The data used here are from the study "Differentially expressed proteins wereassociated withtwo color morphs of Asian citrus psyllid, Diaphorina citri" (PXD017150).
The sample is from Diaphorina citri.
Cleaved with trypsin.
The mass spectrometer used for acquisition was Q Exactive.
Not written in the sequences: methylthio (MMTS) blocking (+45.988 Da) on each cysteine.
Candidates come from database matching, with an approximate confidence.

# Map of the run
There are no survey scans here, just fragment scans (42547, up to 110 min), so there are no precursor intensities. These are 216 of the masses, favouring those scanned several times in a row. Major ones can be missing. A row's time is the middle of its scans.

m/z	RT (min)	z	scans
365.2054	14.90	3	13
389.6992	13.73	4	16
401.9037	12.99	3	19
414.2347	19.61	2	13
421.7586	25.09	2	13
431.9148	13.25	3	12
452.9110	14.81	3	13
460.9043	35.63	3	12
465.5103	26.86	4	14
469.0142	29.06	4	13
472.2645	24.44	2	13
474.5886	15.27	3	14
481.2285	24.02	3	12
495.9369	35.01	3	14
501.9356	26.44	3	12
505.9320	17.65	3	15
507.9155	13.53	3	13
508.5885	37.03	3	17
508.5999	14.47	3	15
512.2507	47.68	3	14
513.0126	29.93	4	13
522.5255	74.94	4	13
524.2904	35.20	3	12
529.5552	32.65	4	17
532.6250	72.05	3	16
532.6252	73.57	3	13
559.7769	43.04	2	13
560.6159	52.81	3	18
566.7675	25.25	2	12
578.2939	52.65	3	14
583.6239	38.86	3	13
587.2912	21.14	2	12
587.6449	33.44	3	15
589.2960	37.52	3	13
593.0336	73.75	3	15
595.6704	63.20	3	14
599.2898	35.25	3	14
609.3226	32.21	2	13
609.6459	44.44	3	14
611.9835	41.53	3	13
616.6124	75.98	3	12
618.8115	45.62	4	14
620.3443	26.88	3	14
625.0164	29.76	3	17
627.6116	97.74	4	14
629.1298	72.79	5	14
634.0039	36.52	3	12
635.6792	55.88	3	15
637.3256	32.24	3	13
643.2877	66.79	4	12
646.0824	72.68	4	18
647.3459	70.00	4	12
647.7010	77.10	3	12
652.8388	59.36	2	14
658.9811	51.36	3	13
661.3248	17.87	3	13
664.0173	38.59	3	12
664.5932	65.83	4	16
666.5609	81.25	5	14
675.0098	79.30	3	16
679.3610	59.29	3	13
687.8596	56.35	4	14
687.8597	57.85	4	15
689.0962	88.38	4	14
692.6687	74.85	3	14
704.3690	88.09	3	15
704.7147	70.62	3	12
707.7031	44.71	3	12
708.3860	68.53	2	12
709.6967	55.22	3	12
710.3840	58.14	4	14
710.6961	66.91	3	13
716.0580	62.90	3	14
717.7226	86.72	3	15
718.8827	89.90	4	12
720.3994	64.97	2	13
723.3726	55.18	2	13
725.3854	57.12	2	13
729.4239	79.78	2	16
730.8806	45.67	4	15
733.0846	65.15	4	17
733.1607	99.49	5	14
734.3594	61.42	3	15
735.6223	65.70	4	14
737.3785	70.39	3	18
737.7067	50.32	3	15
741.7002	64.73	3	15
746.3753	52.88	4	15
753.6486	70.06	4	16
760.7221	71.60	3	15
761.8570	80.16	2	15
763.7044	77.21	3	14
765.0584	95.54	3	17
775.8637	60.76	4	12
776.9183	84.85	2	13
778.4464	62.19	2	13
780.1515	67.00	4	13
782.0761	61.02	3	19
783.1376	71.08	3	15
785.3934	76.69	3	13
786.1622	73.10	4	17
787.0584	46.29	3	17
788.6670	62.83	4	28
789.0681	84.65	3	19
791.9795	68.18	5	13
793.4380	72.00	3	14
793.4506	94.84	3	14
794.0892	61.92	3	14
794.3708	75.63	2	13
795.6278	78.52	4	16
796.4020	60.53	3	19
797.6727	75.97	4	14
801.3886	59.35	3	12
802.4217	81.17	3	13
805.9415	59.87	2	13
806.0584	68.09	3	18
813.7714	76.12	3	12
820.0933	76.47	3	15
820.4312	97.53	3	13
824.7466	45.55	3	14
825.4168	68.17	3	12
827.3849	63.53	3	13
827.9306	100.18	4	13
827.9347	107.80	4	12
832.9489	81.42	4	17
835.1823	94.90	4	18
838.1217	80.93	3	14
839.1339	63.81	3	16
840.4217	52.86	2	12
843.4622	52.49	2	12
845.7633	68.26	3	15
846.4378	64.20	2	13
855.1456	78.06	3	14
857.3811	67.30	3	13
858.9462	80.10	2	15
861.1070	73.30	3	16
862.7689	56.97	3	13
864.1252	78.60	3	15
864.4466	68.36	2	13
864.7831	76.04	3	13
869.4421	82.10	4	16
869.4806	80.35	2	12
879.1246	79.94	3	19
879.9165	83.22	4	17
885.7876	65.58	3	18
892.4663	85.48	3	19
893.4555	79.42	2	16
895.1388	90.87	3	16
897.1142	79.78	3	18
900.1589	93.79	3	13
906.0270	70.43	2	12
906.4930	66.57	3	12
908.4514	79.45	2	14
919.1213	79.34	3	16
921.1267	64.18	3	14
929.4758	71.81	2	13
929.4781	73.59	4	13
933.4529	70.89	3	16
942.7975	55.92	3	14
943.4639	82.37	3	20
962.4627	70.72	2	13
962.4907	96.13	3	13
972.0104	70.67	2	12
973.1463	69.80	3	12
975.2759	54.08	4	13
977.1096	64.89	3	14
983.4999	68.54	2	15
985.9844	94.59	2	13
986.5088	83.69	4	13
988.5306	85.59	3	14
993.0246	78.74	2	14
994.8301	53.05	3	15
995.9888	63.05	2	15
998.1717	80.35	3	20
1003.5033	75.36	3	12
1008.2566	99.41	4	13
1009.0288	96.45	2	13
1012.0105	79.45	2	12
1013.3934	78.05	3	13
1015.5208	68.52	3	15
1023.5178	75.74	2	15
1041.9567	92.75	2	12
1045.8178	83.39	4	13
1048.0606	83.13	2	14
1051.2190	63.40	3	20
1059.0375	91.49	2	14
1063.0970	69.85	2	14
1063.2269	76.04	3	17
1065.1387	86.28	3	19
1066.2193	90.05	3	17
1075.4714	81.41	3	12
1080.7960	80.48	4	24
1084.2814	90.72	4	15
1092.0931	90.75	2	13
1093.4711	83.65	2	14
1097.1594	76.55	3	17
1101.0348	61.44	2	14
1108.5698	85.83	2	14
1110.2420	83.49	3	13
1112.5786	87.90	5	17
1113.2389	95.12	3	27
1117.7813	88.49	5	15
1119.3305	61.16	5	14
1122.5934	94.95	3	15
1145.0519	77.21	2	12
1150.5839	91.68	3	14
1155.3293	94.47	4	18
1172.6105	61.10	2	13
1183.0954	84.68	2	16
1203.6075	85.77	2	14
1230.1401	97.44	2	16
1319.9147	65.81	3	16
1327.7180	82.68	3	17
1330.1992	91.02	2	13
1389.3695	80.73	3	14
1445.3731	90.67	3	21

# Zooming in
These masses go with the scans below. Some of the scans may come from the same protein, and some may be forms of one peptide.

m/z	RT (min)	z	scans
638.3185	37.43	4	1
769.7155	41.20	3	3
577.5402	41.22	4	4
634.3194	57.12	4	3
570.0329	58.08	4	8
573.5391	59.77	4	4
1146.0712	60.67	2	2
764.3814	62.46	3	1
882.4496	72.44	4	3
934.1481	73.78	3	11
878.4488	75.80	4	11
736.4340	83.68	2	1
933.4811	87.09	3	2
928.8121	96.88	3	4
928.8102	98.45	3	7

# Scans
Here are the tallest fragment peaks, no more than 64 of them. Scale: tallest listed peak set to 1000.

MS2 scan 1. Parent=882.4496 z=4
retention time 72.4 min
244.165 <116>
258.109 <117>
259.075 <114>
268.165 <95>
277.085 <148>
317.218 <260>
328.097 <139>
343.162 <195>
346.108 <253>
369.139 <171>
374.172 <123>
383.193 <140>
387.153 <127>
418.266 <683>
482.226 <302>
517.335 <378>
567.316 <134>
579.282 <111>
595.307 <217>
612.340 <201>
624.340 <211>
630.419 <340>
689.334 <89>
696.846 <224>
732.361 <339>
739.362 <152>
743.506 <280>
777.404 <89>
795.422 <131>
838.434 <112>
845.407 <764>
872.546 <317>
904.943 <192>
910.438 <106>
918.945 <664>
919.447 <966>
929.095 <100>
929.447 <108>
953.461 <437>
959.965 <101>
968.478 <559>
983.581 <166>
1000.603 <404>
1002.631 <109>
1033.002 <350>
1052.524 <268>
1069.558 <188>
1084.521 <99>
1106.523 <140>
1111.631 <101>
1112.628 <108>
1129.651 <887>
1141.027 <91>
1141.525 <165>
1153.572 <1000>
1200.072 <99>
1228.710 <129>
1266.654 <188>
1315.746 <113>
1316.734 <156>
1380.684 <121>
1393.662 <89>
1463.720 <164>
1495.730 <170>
Top hit: GPIDTDKSAAIHADAPEFVEM(ox)SVEQEILVTGIK
Reliability: firm, 99%
From: H(+)-transporting two-sector ATPase (LOC103506594, A0A1S3CWJ4)
Fragment annotation:
317.218 → y3
418.266 → y4
517.335 → y5
630.419 → y6
743.506 → y7
872.546 → y8
1000.603 → y9
1129.651 → y10
1228.710 → y11
1315.746 → y12
268.165 → b3
383.193 → b4
1069.558 → b11
696.846 → b14++
1463.720 → b15
732.361 → b15++
845.407 → b17++
918.945 → b18++
968.478 → b19++
1033.002 → b20++
1106.523 → b21++
983.581 → y9-NH3
1111.631 → y10-H2O
1112.628 → y10-NH3
1052.524 → b11-NH3
910.438 → b18-NH3++
959.965 → b19-NH3++
1141.027 → b22-H2O++
1141.525 → b22-NH3++
258.109 → internal EQ
259.075 → internal EM(ox)-H2O
277.085 → internal EM(ox)
369.139 → internal EQE-H2O
374.172 → internal PEF
387.153 → internal EQE
919.447 → b18++ M+1

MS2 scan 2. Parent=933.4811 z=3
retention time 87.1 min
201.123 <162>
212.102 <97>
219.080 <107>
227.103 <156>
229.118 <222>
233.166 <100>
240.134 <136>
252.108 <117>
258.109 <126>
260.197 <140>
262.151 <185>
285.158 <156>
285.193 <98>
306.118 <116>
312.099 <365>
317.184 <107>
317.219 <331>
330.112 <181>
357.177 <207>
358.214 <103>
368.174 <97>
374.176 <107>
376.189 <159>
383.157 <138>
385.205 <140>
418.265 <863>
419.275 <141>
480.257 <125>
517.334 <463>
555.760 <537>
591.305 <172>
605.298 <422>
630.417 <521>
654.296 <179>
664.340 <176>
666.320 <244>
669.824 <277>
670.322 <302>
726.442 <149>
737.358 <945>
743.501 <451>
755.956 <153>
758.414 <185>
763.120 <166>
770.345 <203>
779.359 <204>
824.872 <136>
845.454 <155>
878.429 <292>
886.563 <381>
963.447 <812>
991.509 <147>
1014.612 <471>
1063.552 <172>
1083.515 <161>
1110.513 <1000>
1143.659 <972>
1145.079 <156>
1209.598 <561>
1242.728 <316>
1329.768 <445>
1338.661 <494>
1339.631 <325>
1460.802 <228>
Compared with scan 1, this peptide measures about 728.35 Da lighter. The peaks in common include that scan's y3, y4, y5, y6 and y7.
Top hit: SAAIHADAPEFVEMSVEQE(me)ILVTGIK
Reliability: good, 90%
From: H(+)-transporting two-sector ATPase (LOC103506594, A0A1S3CWJ4)
Fragment annotation:
260.197 → y2
317.219 → y3
418.265 → y4
517.334 → y5
630.417 → y6
743.501 → y7
886.563 → y8
1014.612 → y9
1143.659 → y10
1242.728 → y11
1329.768 → y12
1460.802 → y13
480.257 → b5
666.320 → b7
737.358 → b8
963.447 → b10
1110.513 → b11
555.760 → b11++
1209.598 → b12
605.298 → b12++
669.824 → b13++
201.123 → y4-NH3++
212.102 → b3-H2O
219.080 → internal MS
227.103 → internal PE
229.118 → internal VE
258.109 → internal EQ
357.177 → internal VEQ
376.189 → internal EFV
670.322 → b13++ M+1

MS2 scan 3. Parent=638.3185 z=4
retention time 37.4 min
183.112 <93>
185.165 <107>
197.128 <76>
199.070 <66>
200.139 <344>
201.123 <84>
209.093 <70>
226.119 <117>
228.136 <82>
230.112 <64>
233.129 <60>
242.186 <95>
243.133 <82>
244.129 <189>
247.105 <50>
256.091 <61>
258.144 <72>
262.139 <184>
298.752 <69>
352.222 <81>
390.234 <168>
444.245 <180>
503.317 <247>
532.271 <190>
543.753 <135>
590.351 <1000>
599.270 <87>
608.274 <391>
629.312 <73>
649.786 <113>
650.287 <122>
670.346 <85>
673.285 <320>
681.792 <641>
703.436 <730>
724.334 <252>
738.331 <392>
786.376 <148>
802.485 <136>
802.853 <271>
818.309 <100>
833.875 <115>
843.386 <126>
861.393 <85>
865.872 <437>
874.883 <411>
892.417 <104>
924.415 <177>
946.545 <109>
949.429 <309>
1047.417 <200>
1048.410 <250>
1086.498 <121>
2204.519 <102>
Top hit: TREGNDLYHEM(ox)IESGVISLKDK
Reliability: firm, 99%
From: H(+)-transporting two-sector ATPase (LOC103506594, A0A1S3CWJ4)
Fragment annotation:
262.139 → y2
390.234 → y3
503.317 → y4
590.351 → y5
703.436 → y6
352.222 → y6++
946.545 → y9
673.285 → b6
786.376 → b7
949.429 → b8
1086.498 → b9
543.753 → b9++
608.274 → b10++
681.792 → b11++
738.331 → b12++
802.853 → b13++
874.883 → b15++
924.415 → b16++
244.129 → y2-H2O
599.270 → b10-H2O++
865.872 → b15-H2O++
183.112 → internal IS-H2O
201.123 → internal IS
242.186 → internal LK
243.133 → internal IE
444.245 → internal SLKD

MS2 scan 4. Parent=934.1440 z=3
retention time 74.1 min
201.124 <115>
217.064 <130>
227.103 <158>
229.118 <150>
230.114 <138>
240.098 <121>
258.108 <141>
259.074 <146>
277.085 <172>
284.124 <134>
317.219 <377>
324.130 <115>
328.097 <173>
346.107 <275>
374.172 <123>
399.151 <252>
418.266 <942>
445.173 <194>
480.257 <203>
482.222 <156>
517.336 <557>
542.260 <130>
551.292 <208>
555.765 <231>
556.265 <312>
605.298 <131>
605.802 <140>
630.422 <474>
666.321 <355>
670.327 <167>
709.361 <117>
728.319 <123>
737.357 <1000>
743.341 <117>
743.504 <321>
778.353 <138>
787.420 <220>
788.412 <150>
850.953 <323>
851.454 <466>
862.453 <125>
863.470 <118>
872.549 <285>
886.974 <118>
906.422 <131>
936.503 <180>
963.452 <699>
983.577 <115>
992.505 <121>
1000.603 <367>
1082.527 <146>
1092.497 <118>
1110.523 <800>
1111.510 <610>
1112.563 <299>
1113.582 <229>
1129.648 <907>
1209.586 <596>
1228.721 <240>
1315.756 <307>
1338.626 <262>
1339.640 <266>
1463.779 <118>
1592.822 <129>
Compared with scan 1, the neutral mass is about 726.36 Da lighter. Recurring here: that scan's y5, y6, y7, y8, y9, y10, y11 and y12. Shifted by that mass, divided by the ion's charge: scan 1's b15 to 737.357 (b8 here), b18++ to 555.765 (b11++ here), b19++ to 605.298 (b12++ here), b21++ to 743.341 (b14++ here).
Top hit: SAAIHADAPEFVEM(ox)SVEQEILVTGIK
Reliability: firm, 99%
From: H(+)-transporting two-sector ATPase (LOC103506594, A0A1S3CWJ4)
Fragment annotation:
317.219 → y3
418.266 → y4
517.336 → y5
630.422 → y6
743.504 → y7
872.549 → y8
1000.603 → y9
1129.648 → y10
1228.721 → y11
1315.756 → y12
230.114 → b3
480.257 → b5
551.292 → b6
666.321 → b7
737.357 → b8
963.452 → b10
1110.523 → b11
555.765 → b11++
1209.586 → b12
605.298 → b12++
1338.626 → b13
743.341 → b14++
201.124 → y4-NH3++
983.577 → y9-NH3
787.420 → y14-H2O++
1092.497 → b11-H2O
709.361 → a8
1082.527 → a11
227.103 → internal PE
229.118 → internal VE
240.098 → internal EQ-H2O
258.108 → internal EQ
259.074 → internal EM(ox)-H2O
277.085 → internal EM(ox)
284.124 → internal DAP
324.130 → internal HAD
374.172 → internal PEF
556.265 → b11++ M+1
605.802 → b12++ M+1
1339.640 → b13 M+1

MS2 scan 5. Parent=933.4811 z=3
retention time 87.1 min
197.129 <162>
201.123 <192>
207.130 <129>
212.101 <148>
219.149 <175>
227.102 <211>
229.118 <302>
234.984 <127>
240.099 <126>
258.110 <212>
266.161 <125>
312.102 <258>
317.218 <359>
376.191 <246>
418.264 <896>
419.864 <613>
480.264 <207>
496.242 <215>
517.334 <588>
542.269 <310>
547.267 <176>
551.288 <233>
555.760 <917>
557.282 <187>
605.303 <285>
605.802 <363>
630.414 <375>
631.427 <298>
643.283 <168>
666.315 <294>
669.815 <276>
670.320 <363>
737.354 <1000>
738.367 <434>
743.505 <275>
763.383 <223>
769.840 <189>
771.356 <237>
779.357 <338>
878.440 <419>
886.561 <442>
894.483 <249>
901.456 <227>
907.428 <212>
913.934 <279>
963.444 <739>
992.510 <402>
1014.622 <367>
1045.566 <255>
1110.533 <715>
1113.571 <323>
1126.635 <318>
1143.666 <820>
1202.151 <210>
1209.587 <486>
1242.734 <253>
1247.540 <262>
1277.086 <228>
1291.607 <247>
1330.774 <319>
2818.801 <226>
The same precursor as scan 2 and at about the same time. Recurring here: scan 2's y4, y5, y6, y7, y8, y9, y10 and y11.
Top hit: SAAIHADAPEFVEMSVEQE(me)ILVTGIK
Reliability: good, 90%
From: H(+)-transporting two-sector ATPase (LOC103506594, A0A1S3CWJ4)
Fragment annotation:
317.218 → y3
418.264 → y4
517.334 → y5
630.414 → y6
743.505 → y7
886.561 → y8
1014.622 → y9
1143.666 → y10
1242.734 → y11
480.264 → b5
551.288 → b6
666.315 → b7
737.354 → b8
963.444 → b10
1110.533 → b11
555.760 → b11++
1209.587 → b12
605.303 → b12++
669.815 → b13++
201.123 → y4-NH3++
1126.635 → y10-NH3
212.101 → b3-H2O
769.840 → b15-H2O++
227.102 → internal PE
229.118 → internal VE
240.099 → internal EQ-H2O
258.110 → internal EQ
605.802 → b12++ M+1
670.320 → b13++ M+1

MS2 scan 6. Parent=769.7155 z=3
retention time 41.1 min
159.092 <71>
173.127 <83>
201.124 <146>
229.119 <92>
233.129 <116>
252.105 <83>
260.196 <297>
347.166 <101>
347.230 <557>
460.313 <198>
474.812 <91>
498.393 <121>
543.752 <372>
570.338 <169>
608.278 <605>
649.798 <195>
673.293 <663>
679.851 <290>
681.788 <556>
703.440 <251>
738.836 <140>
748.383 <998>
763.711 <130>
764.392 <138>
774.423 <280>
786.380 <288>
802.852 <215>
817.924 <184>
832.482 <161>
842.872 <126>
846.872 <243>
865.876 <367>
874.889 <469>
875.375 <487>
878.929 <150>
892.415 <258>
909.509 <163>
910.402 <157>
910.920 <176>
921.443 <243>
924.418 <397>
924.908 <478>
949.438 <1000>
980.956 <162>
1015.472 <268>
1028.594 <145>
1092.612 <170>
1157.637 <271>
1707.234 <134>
Compared with scan 3, this peptide measures about 243.12 Da lighter. Shared peaks include that scan's b7, b8, b9++, b10++, b11++, b13++, b15++ and b16++. Shifted by that mass: that scan's y4 to 260.196 (y2 here), y5 to 347.230 (y3 here), y6 to 460.313 (y4 here), y9 to 703.440 (y7 here).
Top hit: TREGNDLYHEM(ox)IESGVISLK
Reliability: firm, 99%
From: H(+)-transporting two-sector ATPase (LOC103506594, A0A1S3CWJ4)
Fragment annotation:
260.196 → y2
347.230 → y3
460.313 → y4
703.440 → y7
832.482 → y8
1092.612 → y10
679.851 → y12++
817.924 → y14++
673.293 → b6
786.380 → b7
949.438 → b8
543.752 → b9++
608.278 → b10++
681.788 → b11++
802.852 → b13++
874.889 → b15++
924.418 → b16++
980.956 → b17++
1028.594 → y10-CH4SO
1157.637 → y11-CH4SO
865.876 → b15-H2O++
1015.472 → b18-H2O++
921.443 → a8
748.383 → prec-CH4SO+++
763.711 → prec-H2O+++
173.127 → internal IS-CO
201.124 → internal IS
229.119 → internal DL

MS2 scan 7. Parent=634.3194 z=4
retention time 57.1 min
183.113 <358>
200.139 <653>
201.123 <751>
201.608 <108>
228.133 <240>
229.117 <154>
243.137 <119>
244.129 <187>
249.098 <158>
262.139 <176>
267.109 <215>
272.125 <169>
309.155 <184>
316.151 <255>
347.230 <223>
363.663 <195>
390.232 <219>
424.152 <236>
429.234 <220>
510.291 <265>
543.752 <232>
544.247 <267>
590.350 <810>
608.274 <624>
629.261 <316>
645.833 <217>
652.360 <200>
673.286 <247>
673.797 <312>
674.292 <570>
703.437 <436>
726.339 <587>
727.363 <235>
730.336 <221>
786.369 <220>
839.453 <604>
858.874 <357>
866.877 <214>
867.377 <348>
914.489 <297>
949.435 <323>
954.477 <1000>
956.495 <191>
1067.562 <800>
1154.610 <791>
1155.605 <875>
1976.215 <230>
Against scan 3, the neutral mass is about 16.00 Da lighter. Recurring here: scan 3's b7, b8, b9++, b10++, y2, y3, y5 and y6. Moved by the same mass, divided by the ion's charge: scan 3's b11++ to 673.797, b12++ to 730.336, b15++ to 866.877.
Top hit: TREGNDLYHEMIESGVISLKDK
Reliability: firm, 99%
From: H(+)-transporting two-sector ATPase (LOC103506594, A0A1S3CWJ4)
Fragment annotation:
262.139 → y2
390.232 → y3
590.350 → y5
703.437 → y6
673.286 → b6
786.369 → b7
949.435 → b8
543.752 → b9++
608.274 → b10++
673.797 → b11++
730.336 → b12++
866.877 → b15++
244.129 → y2-H2O
867.377 → b15++ M+1

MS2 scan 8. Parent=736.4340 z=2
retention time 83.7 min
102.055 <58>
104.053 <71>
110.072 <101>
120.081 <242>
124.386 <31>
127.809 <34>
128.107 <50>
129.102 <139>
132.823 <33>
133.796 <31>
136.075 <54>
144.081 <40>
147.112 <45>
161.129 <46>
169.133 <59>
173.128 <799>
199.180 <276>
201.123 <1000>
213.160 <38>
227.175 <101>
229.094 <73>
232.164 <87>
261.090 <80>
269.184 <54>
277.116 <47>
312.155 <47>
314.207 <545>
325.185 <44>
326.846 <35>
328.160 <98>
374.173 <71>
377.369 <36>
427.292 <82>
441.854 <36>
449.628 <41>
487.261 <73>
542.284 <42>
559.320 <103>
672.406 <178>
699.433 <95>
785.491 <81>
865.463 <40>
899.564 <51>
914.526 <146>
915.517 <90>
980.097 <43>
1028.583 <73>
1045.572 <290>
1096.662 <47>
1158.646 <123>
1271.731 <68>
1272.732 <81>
Top hit: no confident match

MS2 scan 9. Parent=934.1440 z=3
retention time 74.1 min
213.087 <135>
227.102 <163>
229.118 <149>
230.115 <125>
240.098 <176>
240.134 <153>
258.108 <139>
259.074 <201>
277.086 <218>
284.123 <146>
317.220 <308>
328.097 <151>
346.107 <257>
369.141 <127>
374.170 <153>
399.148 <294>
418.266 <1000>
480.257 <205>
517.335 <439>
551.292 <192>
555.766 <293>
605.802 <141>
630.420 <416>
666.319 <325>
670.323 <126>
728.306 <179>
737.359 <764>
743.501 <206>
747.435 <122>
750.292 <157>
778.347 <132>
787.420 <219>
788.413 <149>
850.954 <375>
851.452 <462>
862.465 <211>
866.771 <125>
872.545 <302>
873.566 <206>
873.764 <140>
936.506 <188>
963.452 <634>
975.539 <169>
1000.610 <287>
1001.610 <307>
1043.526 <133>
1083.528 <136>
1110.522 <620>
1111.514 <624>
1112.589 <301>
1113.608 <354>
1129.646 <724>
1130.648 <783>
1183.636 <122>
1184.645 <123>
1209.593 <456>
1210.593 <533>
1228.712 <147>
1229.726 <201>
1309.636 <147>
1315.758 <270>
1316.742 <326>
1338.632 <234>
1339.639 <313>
Same precursor as scan 4 and at about the same time. The peaks in common include scan 4's y5, y6, y7, y8, y9, y10, y11 and y12.
Top hit: SAAIHADAPEFVEM(ox)SVEQEILVTGIK
Reliability: firm, 99%
From: H(+)-transporting two-sector ATPase (LOC103506594, A0A1S3CWJ4)
Fragment annotation:
317.220 → y3
418.266 → y4
517.335 → y5
630.420 → y6
743.501 → y7
872.545 → y8
1000.610 → y9
1129.646 → y10
1228.712 → y11
1315.758 → y12
230.115 → b3
480.257 → b5
551.292 → b6
666.319 → b7
737.359 → b8
963.452 → b10
1110.522 → b11
555.766 → b11++
1209.593 → b12
1338.632 → b13
787.420 → y14-H2O++
227.102 → internal PE
229.118 → internal VE
240.098 → internal EQ-H2O
258.108 → internal EQ
259.074 → internal EM(ox)-H2O
277.086 → internal EM(ox)
284.123 → internal DAP
374.170 → internal PEF
1001.610 → y9 M+1
1130.648 → y10 M+1
1210.593 → b12 M+1
1229.726 → y11 M+1
1339.639 → b13 M+1

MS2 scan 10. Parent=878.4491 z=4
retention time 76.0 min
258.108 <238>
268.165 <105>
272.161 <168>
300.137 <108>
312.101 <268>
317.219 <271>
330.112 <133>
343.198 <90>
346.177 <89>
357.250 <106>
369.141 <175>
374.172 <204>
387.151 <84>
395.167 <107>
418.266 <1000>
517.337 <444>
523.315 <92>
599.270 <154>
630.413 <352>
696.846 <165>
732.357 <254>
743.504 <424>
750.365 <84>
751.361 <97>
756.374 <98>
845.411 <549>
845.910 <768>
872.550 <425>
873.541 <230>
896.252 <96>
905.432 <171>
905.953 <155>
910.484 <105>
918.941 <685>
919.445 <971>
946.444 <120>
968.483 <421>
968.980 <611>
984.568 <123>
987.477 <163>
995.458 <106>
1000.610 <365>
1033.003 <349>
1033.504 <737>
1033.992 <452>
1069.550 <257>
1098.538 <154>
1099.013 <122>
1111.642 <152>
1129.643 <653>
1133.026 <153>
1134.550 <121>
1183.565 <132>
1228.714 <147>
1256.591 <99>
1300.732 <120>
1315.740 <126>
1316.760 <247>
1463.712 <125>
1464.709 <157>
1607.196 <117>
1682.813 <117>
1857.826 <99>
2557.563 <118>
Relative to scan 1, this peptide measures about 16.00 Da lighter. The peaks in common include scan 1's y5, y6, y7, y8, y9, y10, y11 and y12. Moved by the same mass, divided by the ion's charge: that scan's b21++ to 1098.538.
Top hit: GPIDTDKSAAIHADAPEFVEMSVEQEILVTGIK
Reliability: firm, 99%
From: H(+)-transporting two-sector ATPase (LOC103506594, A0A1S3CWJ4)
Fragment annotation:
317.219 → y3
418.266 → y4
517.337 → y5
630.413 → y6
743.504 → y7
872.550 → y8
1000.610 → y9
1129.643 → y10
1228.714 → y11
1315.740 → y12
268.165 → b3
599.270 → b6
1069.550 → b11
696.846 → b14++
1463.712 → b15
732.357 → b15++
845.411 → b17++
918.941 → b18++
968.483 → b19++
1033.003 → b20++
1098.538 → b21++
1682.813 → b32++
1111.642 → y10-H2O
1133.026 → b22-H2O++
258.108 → internal EQ
272.161 → internal TGI
343.198 → internal SAAI
369.141 → internal EQE-H2O
374.172 → internal PEF
387.151 → internal EQE
395.167 → internal HADA
845.910 → b17++ M+1
919.445 → b18++ M+1
968.980 → b19++ M+1
1033.504 → b20++ M+1
1464.709 → b15 M+1

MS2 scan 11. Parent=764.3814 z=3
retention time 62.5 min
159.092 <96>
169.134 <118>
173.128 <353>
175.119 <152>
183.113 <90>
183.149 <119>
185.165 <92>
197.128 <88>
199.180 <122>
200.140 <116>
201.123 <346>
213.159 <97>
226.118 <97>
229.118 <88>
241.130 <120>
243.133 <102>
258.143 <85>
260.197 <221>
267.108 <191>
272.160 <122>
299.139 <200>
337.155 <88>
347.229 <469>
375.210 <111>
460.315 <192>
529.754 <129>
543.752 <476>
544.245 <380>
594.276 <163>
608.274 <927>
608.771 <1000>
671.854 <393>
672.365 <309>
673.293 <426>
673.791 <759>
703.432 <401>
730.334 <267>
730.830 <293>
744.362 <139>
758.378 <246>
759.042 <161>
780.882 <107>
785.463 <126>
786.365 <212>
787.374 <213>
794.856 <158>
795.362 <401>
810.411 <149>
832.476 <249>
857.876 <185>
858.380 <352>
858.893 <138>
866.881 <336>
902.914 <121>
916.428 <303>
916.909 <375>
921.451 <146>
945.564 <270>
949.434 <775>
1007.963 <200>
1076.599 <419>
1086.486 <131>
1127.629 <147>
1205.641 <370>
Compared with scan 6, the neutral mass is about 16.00 Da lighter. Shared peaks include scan 6's b8, b9++, b10++, y2, y3, y4, y7 and y8. Shifted by that mass, divided by the ion's charge: scan 6's b11++ to 673.791, b13++ to 794.856, b15++ to 866.881, y10 to 1076.599, y12++ to 671.854.
Top hit: TREGNDLYHEMIESGVISLK
Reliability: firm, 99%
From: H(+)-transporting two-sector ATPase (LOC103506594, A0A1S3CWJ4)
Fragment annotation:
260.197 → y2
347.229 → y3
460.315 → y4
703.432 → y7
832.476 → y8
945.564 → y9
1076.599 → y10
1205.641 → y11
671.854 → y12++
673.293 → b6
786.365 → b7
949.434 → b8
1086.486 → b9
543.752 → b9++
608.274 → b10++
673.791 → b11++
730.334 → b12++
794.856 → b13++
866.881 → b15++
241.130 → b2-NH3
857.876 → b15-H2O++
1007.963 → b18-NH3++
758.378 → prec-H2O+++
173.128 → internal IS-CO
183.113 → internal IS-H2O
185.165 → internal VI-CO
201.123 → internal IS
213.159 → internal VI
229.118 → internal DL
243.133 → internal IE
267.108 → internal HE
608.771 → b10++ M+1
730.830 → b12++ M+1
787.374 → b7 M+1
858.380 → b15-H2O++ M+1

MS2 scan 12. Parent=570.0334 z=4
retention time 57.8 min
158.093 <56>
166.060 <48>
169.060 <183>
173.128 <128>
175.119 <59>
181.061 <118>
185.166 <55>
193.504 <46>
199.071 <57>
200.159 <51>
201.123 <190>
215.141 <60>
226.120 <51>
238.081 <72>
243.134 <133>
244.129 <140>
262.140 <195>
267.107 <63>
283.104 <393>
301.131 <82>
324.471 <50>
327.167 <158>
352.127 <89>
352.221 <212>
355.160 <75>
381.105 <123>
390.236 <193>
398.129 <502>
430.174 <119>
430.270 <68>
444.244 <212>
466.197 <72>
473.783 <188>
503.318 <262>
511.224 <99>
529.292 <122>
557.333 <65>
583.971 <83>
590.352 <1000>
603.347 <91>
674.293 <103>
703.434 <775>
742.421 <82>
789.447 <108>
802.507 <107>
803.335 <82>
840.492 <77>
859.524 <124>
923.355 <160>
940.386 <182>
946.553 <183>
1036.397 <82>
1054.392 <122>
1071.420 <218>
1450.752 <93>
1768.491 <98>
Compared with scan 7, the neutral mass is about 257.14 Da lighter. Recurring here: that scan's y2, y3, y5 and y6.
Top hit: EGNDLYHEMIESGVISLKDK
Reliability: good, 90%
From: H(+)-transporting two-sector ATPase (LOC103506594, A0A1S3CWJ4)
Fragment annotation:
262.140 → y2
390.236 → y3
503.318 → y4
590.352 → y5
703.434 → y6
352.221 → y6++
802.507 → y7
859.524 → y8
430.270 → y8++
946.553 → y9
473.783 → y9++
244.129 → y2-H2O
529.292 → y10-H2O++
169.060 → b2-H2O
283.104 → b3-H2O
398.129 → b4-H2O
511.224 → b5-H2O
940.386 → b8-H2O
1071.420 → b9-H2O
173.128 → internal IS-CO
201.123 → internal IS
215.141 → internal IE-CO
243.134 → internal IE
267.107 → internal HE
301.131 → internal YH
430.174 → internal YHE
444.244 → internal SLKD

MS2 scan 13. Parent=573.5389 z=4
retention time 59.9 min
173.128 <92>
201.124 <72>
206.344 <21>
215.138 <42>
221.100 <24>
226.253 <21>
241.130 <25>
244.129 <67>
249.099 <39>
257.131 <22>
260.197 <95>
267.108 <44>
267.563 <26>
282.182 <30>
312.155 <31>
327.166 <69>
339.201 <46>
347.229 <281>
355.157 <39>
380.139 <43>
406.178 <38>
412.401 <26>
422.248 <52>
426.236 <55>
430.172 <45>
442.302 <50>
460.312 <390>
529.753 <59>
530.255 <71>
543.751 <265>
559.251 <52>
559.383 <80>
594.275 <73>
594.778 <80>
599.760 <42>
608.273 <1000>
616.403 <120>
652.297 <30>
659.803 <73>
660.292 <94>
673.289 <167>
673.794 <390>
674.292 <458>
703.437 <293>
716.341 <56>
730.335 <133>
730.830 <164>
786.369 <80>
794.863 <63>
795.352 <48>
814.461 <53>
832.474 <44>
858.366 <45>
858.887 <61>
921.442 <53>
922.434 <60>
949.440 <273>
Same neutral mass as scan 11, at another charge, but 3 min earlier. Shared peaks include scan 11's b11++, b12++, b13++, y2, y3, y4, y7 and y8.
Top hit: TREGNDLYHEMIESGVISLK
Reliability: firm, 99%
From: H(+)-transporting two-sector ATPase (LOC103506594, A0A1S3CWJ4)
Fragment annotation:
260.197 → y2
347.229 → y3
460.312 → y4
559.383 → y5
616.403 → y6
703.437 → y7
832.474 → y8
673.289 → b6
786.369 → b7
949.440 → b8
543.751 → b9++
608.273 → b10++
673.794 → b11++
730.335 → b12++
794.863 → b13++
559.251 → b14+++
442.302 → y4-H2O
814.461 → y8-H2O
241.130 → b2-NH3
599.760 → b10-NH3++
858.366 → b15-NH3++
921.442 → a8
173.128 → internal IS-CO
201.124 → internal IS
244.129 → internal SGV
249.099 → internal HE-H2O
267.108 → internal HE
430.172 → internal YHE
674.292 → b11++ M+1

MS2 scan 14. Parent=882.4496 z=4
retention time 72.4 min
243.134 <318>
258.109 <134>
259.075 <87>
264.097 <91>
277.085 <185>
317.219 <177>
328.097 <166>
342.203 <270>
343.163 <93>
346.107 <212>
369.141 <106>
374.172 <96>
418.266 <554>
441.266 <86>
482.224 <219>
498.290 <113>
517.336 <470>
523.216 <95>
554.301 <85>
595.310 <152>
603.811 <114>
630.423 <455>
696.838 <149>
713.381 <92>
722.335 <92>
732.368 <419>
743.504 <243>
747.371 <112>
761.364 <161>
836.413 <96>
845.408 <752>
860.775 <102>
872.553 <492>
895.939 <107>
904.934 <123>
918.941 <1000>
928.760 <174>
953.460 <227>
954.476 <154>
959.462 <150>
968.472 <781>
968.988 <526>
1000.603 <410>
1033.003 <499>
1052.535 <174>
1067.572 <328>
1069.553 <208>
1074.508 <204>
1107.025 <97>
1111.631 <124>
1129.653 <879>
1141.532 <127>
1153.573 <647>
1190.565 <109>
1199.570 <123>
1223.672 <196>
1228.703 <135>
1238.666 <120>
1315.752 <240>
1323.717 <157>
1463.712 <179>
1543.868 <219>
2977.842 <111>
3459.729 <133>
Same precursor as scan 1 and at about the same time. Recurring here: that scan's y5, y6, y7, y8, y9, y10, y11 and y12.
Top hit: GPIDTDKSAAIHADAPEFVEM(ox)SVEQEILVTGIK
Reliability: firm, 99%
From: H(+)-transporting two-sector ATPase (LOC103506594, A0A1S3CWJ4)
Fragment annotation:
317.219 → y3
418.266 → y4
517.336 → y5
630.423 → y6
743.504 → y7
872.553 → y8
1000.603 → y9
1129.653 → y10
1228.703 → y11
1315.752 → y12
1069.553 → b11
603.811 → b12++
696.838 → b14++
1463.712 → b15
732.368 → b15++
845.408 → b17++
918.941 → b18++
968.472 → b19++
1033.003 → b20++
1199.570 → b23++
928.760 → b26+++
1111.631 → y10-H2O
1052.535 → b11-NH3
836.413 → b17-H2O++
959.462 → b19-H2O++
1141.532 → b22-NH3++
1190.565 → b23-H2O++
243.134 → internal EI
258.109 → internal EQ
259.075 → internal EM(ox)-H2O
277.085 → internal EM(ox)
374.172 → internal PEF

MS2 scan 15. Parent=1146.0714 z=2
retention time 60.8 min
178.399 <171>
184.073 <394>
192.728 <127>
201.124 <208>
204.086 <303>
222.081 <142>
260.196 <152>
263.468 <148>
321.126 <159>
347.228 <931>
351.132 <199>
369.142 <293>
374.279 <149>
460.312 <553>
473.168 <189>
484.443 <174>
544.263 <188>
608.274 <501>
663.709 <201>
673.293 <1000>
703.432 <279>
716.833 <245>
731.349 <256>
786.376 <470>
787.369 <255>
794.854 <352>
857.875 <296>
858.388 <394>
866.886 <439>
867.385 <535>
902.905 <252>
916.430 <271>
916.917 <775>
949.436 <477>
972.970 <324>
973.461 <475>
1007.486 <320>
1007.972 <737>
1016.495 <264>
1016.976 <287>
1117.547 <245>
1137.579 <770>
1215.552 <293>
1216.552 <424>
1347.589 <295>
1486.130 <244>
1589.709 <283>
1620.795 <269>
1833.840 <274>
The same neutral mass as scan 13, in a different charge state. Shared peaks include that scan's b7, b8, b10++, b13++, y2, y3, y4 and y7.
Top hit: TREGNDLYHEMIESGVISLK
Reliability: good, 90%
From: H(+)-transporting two-sector ATPase (LOC103506594, A0A1S3CWJ4)
Fragment annotation:
260.196 → y2
347.228 → y3
460.312 → y4
703.432 → y7
673.293 → b6
786.376 → b7
949.436 → b8
1215.552 → b10
608.274 → b10++
794.854 → b13++
866.886 → b15++
916.430 → b16++
972.970 → b17++
1016.495 → b18++
857.875 → b15-H2O++
1007.486 → b18-H2O++
1007.972 → b18-NH3++
1137.579 → prec-NH3++
201.124 → internal IS
867.385 → b15++ M+1
1216.552 → b10 M+1

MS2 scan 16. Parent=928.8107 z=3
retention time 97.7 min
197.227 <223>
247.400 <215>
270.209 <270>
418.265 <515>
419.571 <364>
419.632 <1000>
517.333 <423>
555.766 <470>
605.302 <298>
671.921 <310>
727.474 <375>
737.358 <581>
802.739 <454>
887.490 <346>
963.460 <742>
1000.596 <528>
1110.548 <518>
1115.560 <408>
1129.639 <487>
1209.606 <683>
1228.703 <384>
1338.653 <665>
Relative to scan 2, the neutral mass is about 14.01 Da lighter. The peaks in common include scan 2's b8, b10, b11++, b12, b12++, y4 and y5. Moved by the same mass: scan 2's y9 to 1000.596, y10 to 1129.639, y11 to 1228.703.
Top hit: SAAIHADAPEFVEMSVEQEILVTGIK
Reliability: good, 90%
From: H(+)-transporting two-sector ATPase (LOC103506594, A0A1S3CWJ4)
Fragment annotation:
418.265 → y4
517.333 → y5
1000.596 → y9
1129.639 → y10
1228.703 → y11
737.358 → b8
963.460 → b10
555.766 → b11++
1209.606 → b12
605.302 → b12++
1338.653 → b13

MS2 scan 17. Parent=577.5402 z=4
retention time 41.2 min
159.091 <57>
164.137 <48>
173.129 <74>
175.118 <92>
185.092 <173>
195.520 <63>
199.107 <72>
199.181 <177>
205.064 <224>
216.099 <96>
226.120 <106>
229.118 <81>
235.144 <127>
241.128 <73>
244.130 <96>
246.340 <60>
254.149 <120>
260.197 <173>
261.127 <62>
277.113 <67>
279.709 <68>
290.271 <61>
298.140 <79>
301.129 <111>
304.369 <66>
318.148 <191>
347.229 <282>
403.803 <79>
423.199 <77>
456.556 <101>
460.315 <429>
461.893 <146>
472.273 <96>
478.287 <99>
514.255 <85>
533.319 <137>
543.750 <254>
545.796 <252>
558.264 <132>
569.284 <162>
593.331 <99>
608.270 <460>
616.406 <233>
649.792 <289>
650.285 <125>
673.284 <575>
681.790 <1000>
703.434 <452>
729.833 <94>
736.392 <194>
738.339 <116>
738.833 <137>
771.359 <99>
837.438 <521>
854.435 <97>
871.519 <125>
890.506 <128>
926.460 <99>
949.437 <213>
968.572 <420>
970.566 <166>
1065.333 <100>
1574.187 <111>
The same neutral mass as scan 6, in a different charge state and at about the same time. Recurring here: that scan's b8, b9++, b10++, b11++, y2, y3, y4 and y7.
Top hit: TREGNDLYHEM(ox)IESGVISLK
Reliability: firm, 99%
From: H(+)-transporting two-sector ATPase (LOC103506594, A0A1S3CWJ4)
Fragment annotation:
260.197 → y2
347.229 → y3
460.315 → y4
616.406 → y6
703.434 → y7
558.264 → b5
673.284 → b6
949.437 → b8
543.750 → b9++
608.270 → b10++
681.790 → b11++
738.339 → b12++
241.128 → b2-NH3
729.833 → b12-NH3++
226.120 → internal SGV-H2O
229.118 → internal DL
244.130 → internal SGV
261.127 → internal M(ox)I
301.129 → internal YH

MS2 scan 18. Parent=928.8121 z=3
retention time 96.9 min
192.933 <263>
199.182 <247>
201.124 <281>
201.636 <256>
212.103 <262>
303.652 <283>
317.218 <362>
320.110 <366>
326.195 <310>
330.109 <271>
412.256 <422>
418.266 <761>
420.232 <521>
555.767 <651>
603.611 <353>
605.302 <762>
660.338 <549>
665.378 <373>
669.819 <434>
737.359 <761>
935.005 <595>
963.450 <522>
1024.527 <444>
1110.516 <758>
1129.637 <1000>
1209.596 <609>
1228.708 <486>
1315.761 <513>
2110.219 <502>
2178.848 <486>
Same precursor as scan 16. Recurring here: scan 16's b8, b10, b11++, b12, b12++, y4, y10 and y11.
Top hit: SAAIHADAPEFVEMSVEQEILVTGIK
Reliability: good, 90%
From: H(+)-transporting two-sector ATPase (LOC103506594, A0A1S3CWJ4)
Fragment annotation:
317.218 → y3
418.266 → y4
1129.637 → y10
1228.708 → y11
1315.761 → y12
1024.527 → y18++
737.359 → b8
963.450 → b10
1110.516 → b11
555.767 → b11++
1209.596 → b12
605.302 → b12++
669.819 → b13++
201.124 → y4-NH3++
212.103 → b3-H2O

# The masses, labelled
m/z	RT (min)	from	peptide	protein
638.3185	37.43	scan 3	TREGNDLYHEM(ox)IESGVISLKDK	H(+)-transporting two-sector ATPase (A0A1S3CWJ4)
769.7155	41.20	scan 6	TREGNDLYHEM(ox)IESGVISLK	H(+)-transporting two-sector ATPase (A0A1S3CWJ4)
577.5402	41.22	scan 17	TREGNDLYHEM(ox)IESGVISLK	H(+)-transporting two-sector ATPase (A0A1S3CWJ4)
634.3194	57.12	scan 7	TREGNDLYHEMIESGVISLKDK	H(+)-transporting two-sector ATPase (A0A1S3CWJ4)
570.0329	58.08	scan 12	EGNDLYHEMIESGVISLKDK	H(+)-transporting two-sector ATPase (A0A1S3CWJ4)
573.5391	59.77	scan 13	TREGNDLYHEMIESGVISLK	H(+)-transporting two-sector ATPase (A0A1S3CWJ4)
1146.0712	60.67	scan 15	TREGNDLYHEMIESGVISLK	H(+)-transporting two-sector ATPase (A0A1S3CWJ4)
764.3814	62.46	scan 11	TREGNDLYHEMIESGVISLK	H(+)-transporting two-sector ATPase (A0A1S3CWJ4)
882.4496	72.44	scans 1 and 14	GPIDTDKSAAIHADAPEFVEM(ox)SVEQEILVTGIK	H(+)-transporting two-sector ATPase (A0A1S3CWJ4)
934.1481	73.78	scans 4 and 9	SAAIHADAPEFVEM(ox)SVEQEILVTGIK	H(+)-transporting two-sector ATPase (A0A1S3CWJ4)
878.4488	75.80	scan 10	GPIDTDKSAAIHADAPEFVEMSVEQEILVTGIK	H(+)-transporting two-sector ATPase (A0A1S3CWJ4)
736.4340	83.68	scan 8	unlabelled	-
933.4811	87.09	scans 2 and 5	SAAIHADAPEFVEMSVEQE(me)ILVTGIK	H(+)-transporting two-sector ATPase (A0A1S3CWJ4)
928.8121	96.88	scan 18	SAAIHADAPEFVEMSVEQEILVTGIK	H(+)-transporting two-sector ATPase (A0A1S3CWJ4)
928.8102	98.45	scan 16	SAAIHADAPEFVEMSVEQEILVTGIK	H(+)-transporting two-sector ATPase (A0A1S3CWJ4)

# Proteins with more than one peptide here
- Scans 1, 2, 3, 4, 5, 6, 7, 9, 10, 11, 12, 13, 14, 15, 16, 17 and 18: 5 peptides of H(+)-transporting two-sector ATPase (LOC103506594, A0A1S3CWJ4). These scans cover residues 149-181 and 233-254 of its 266 residues.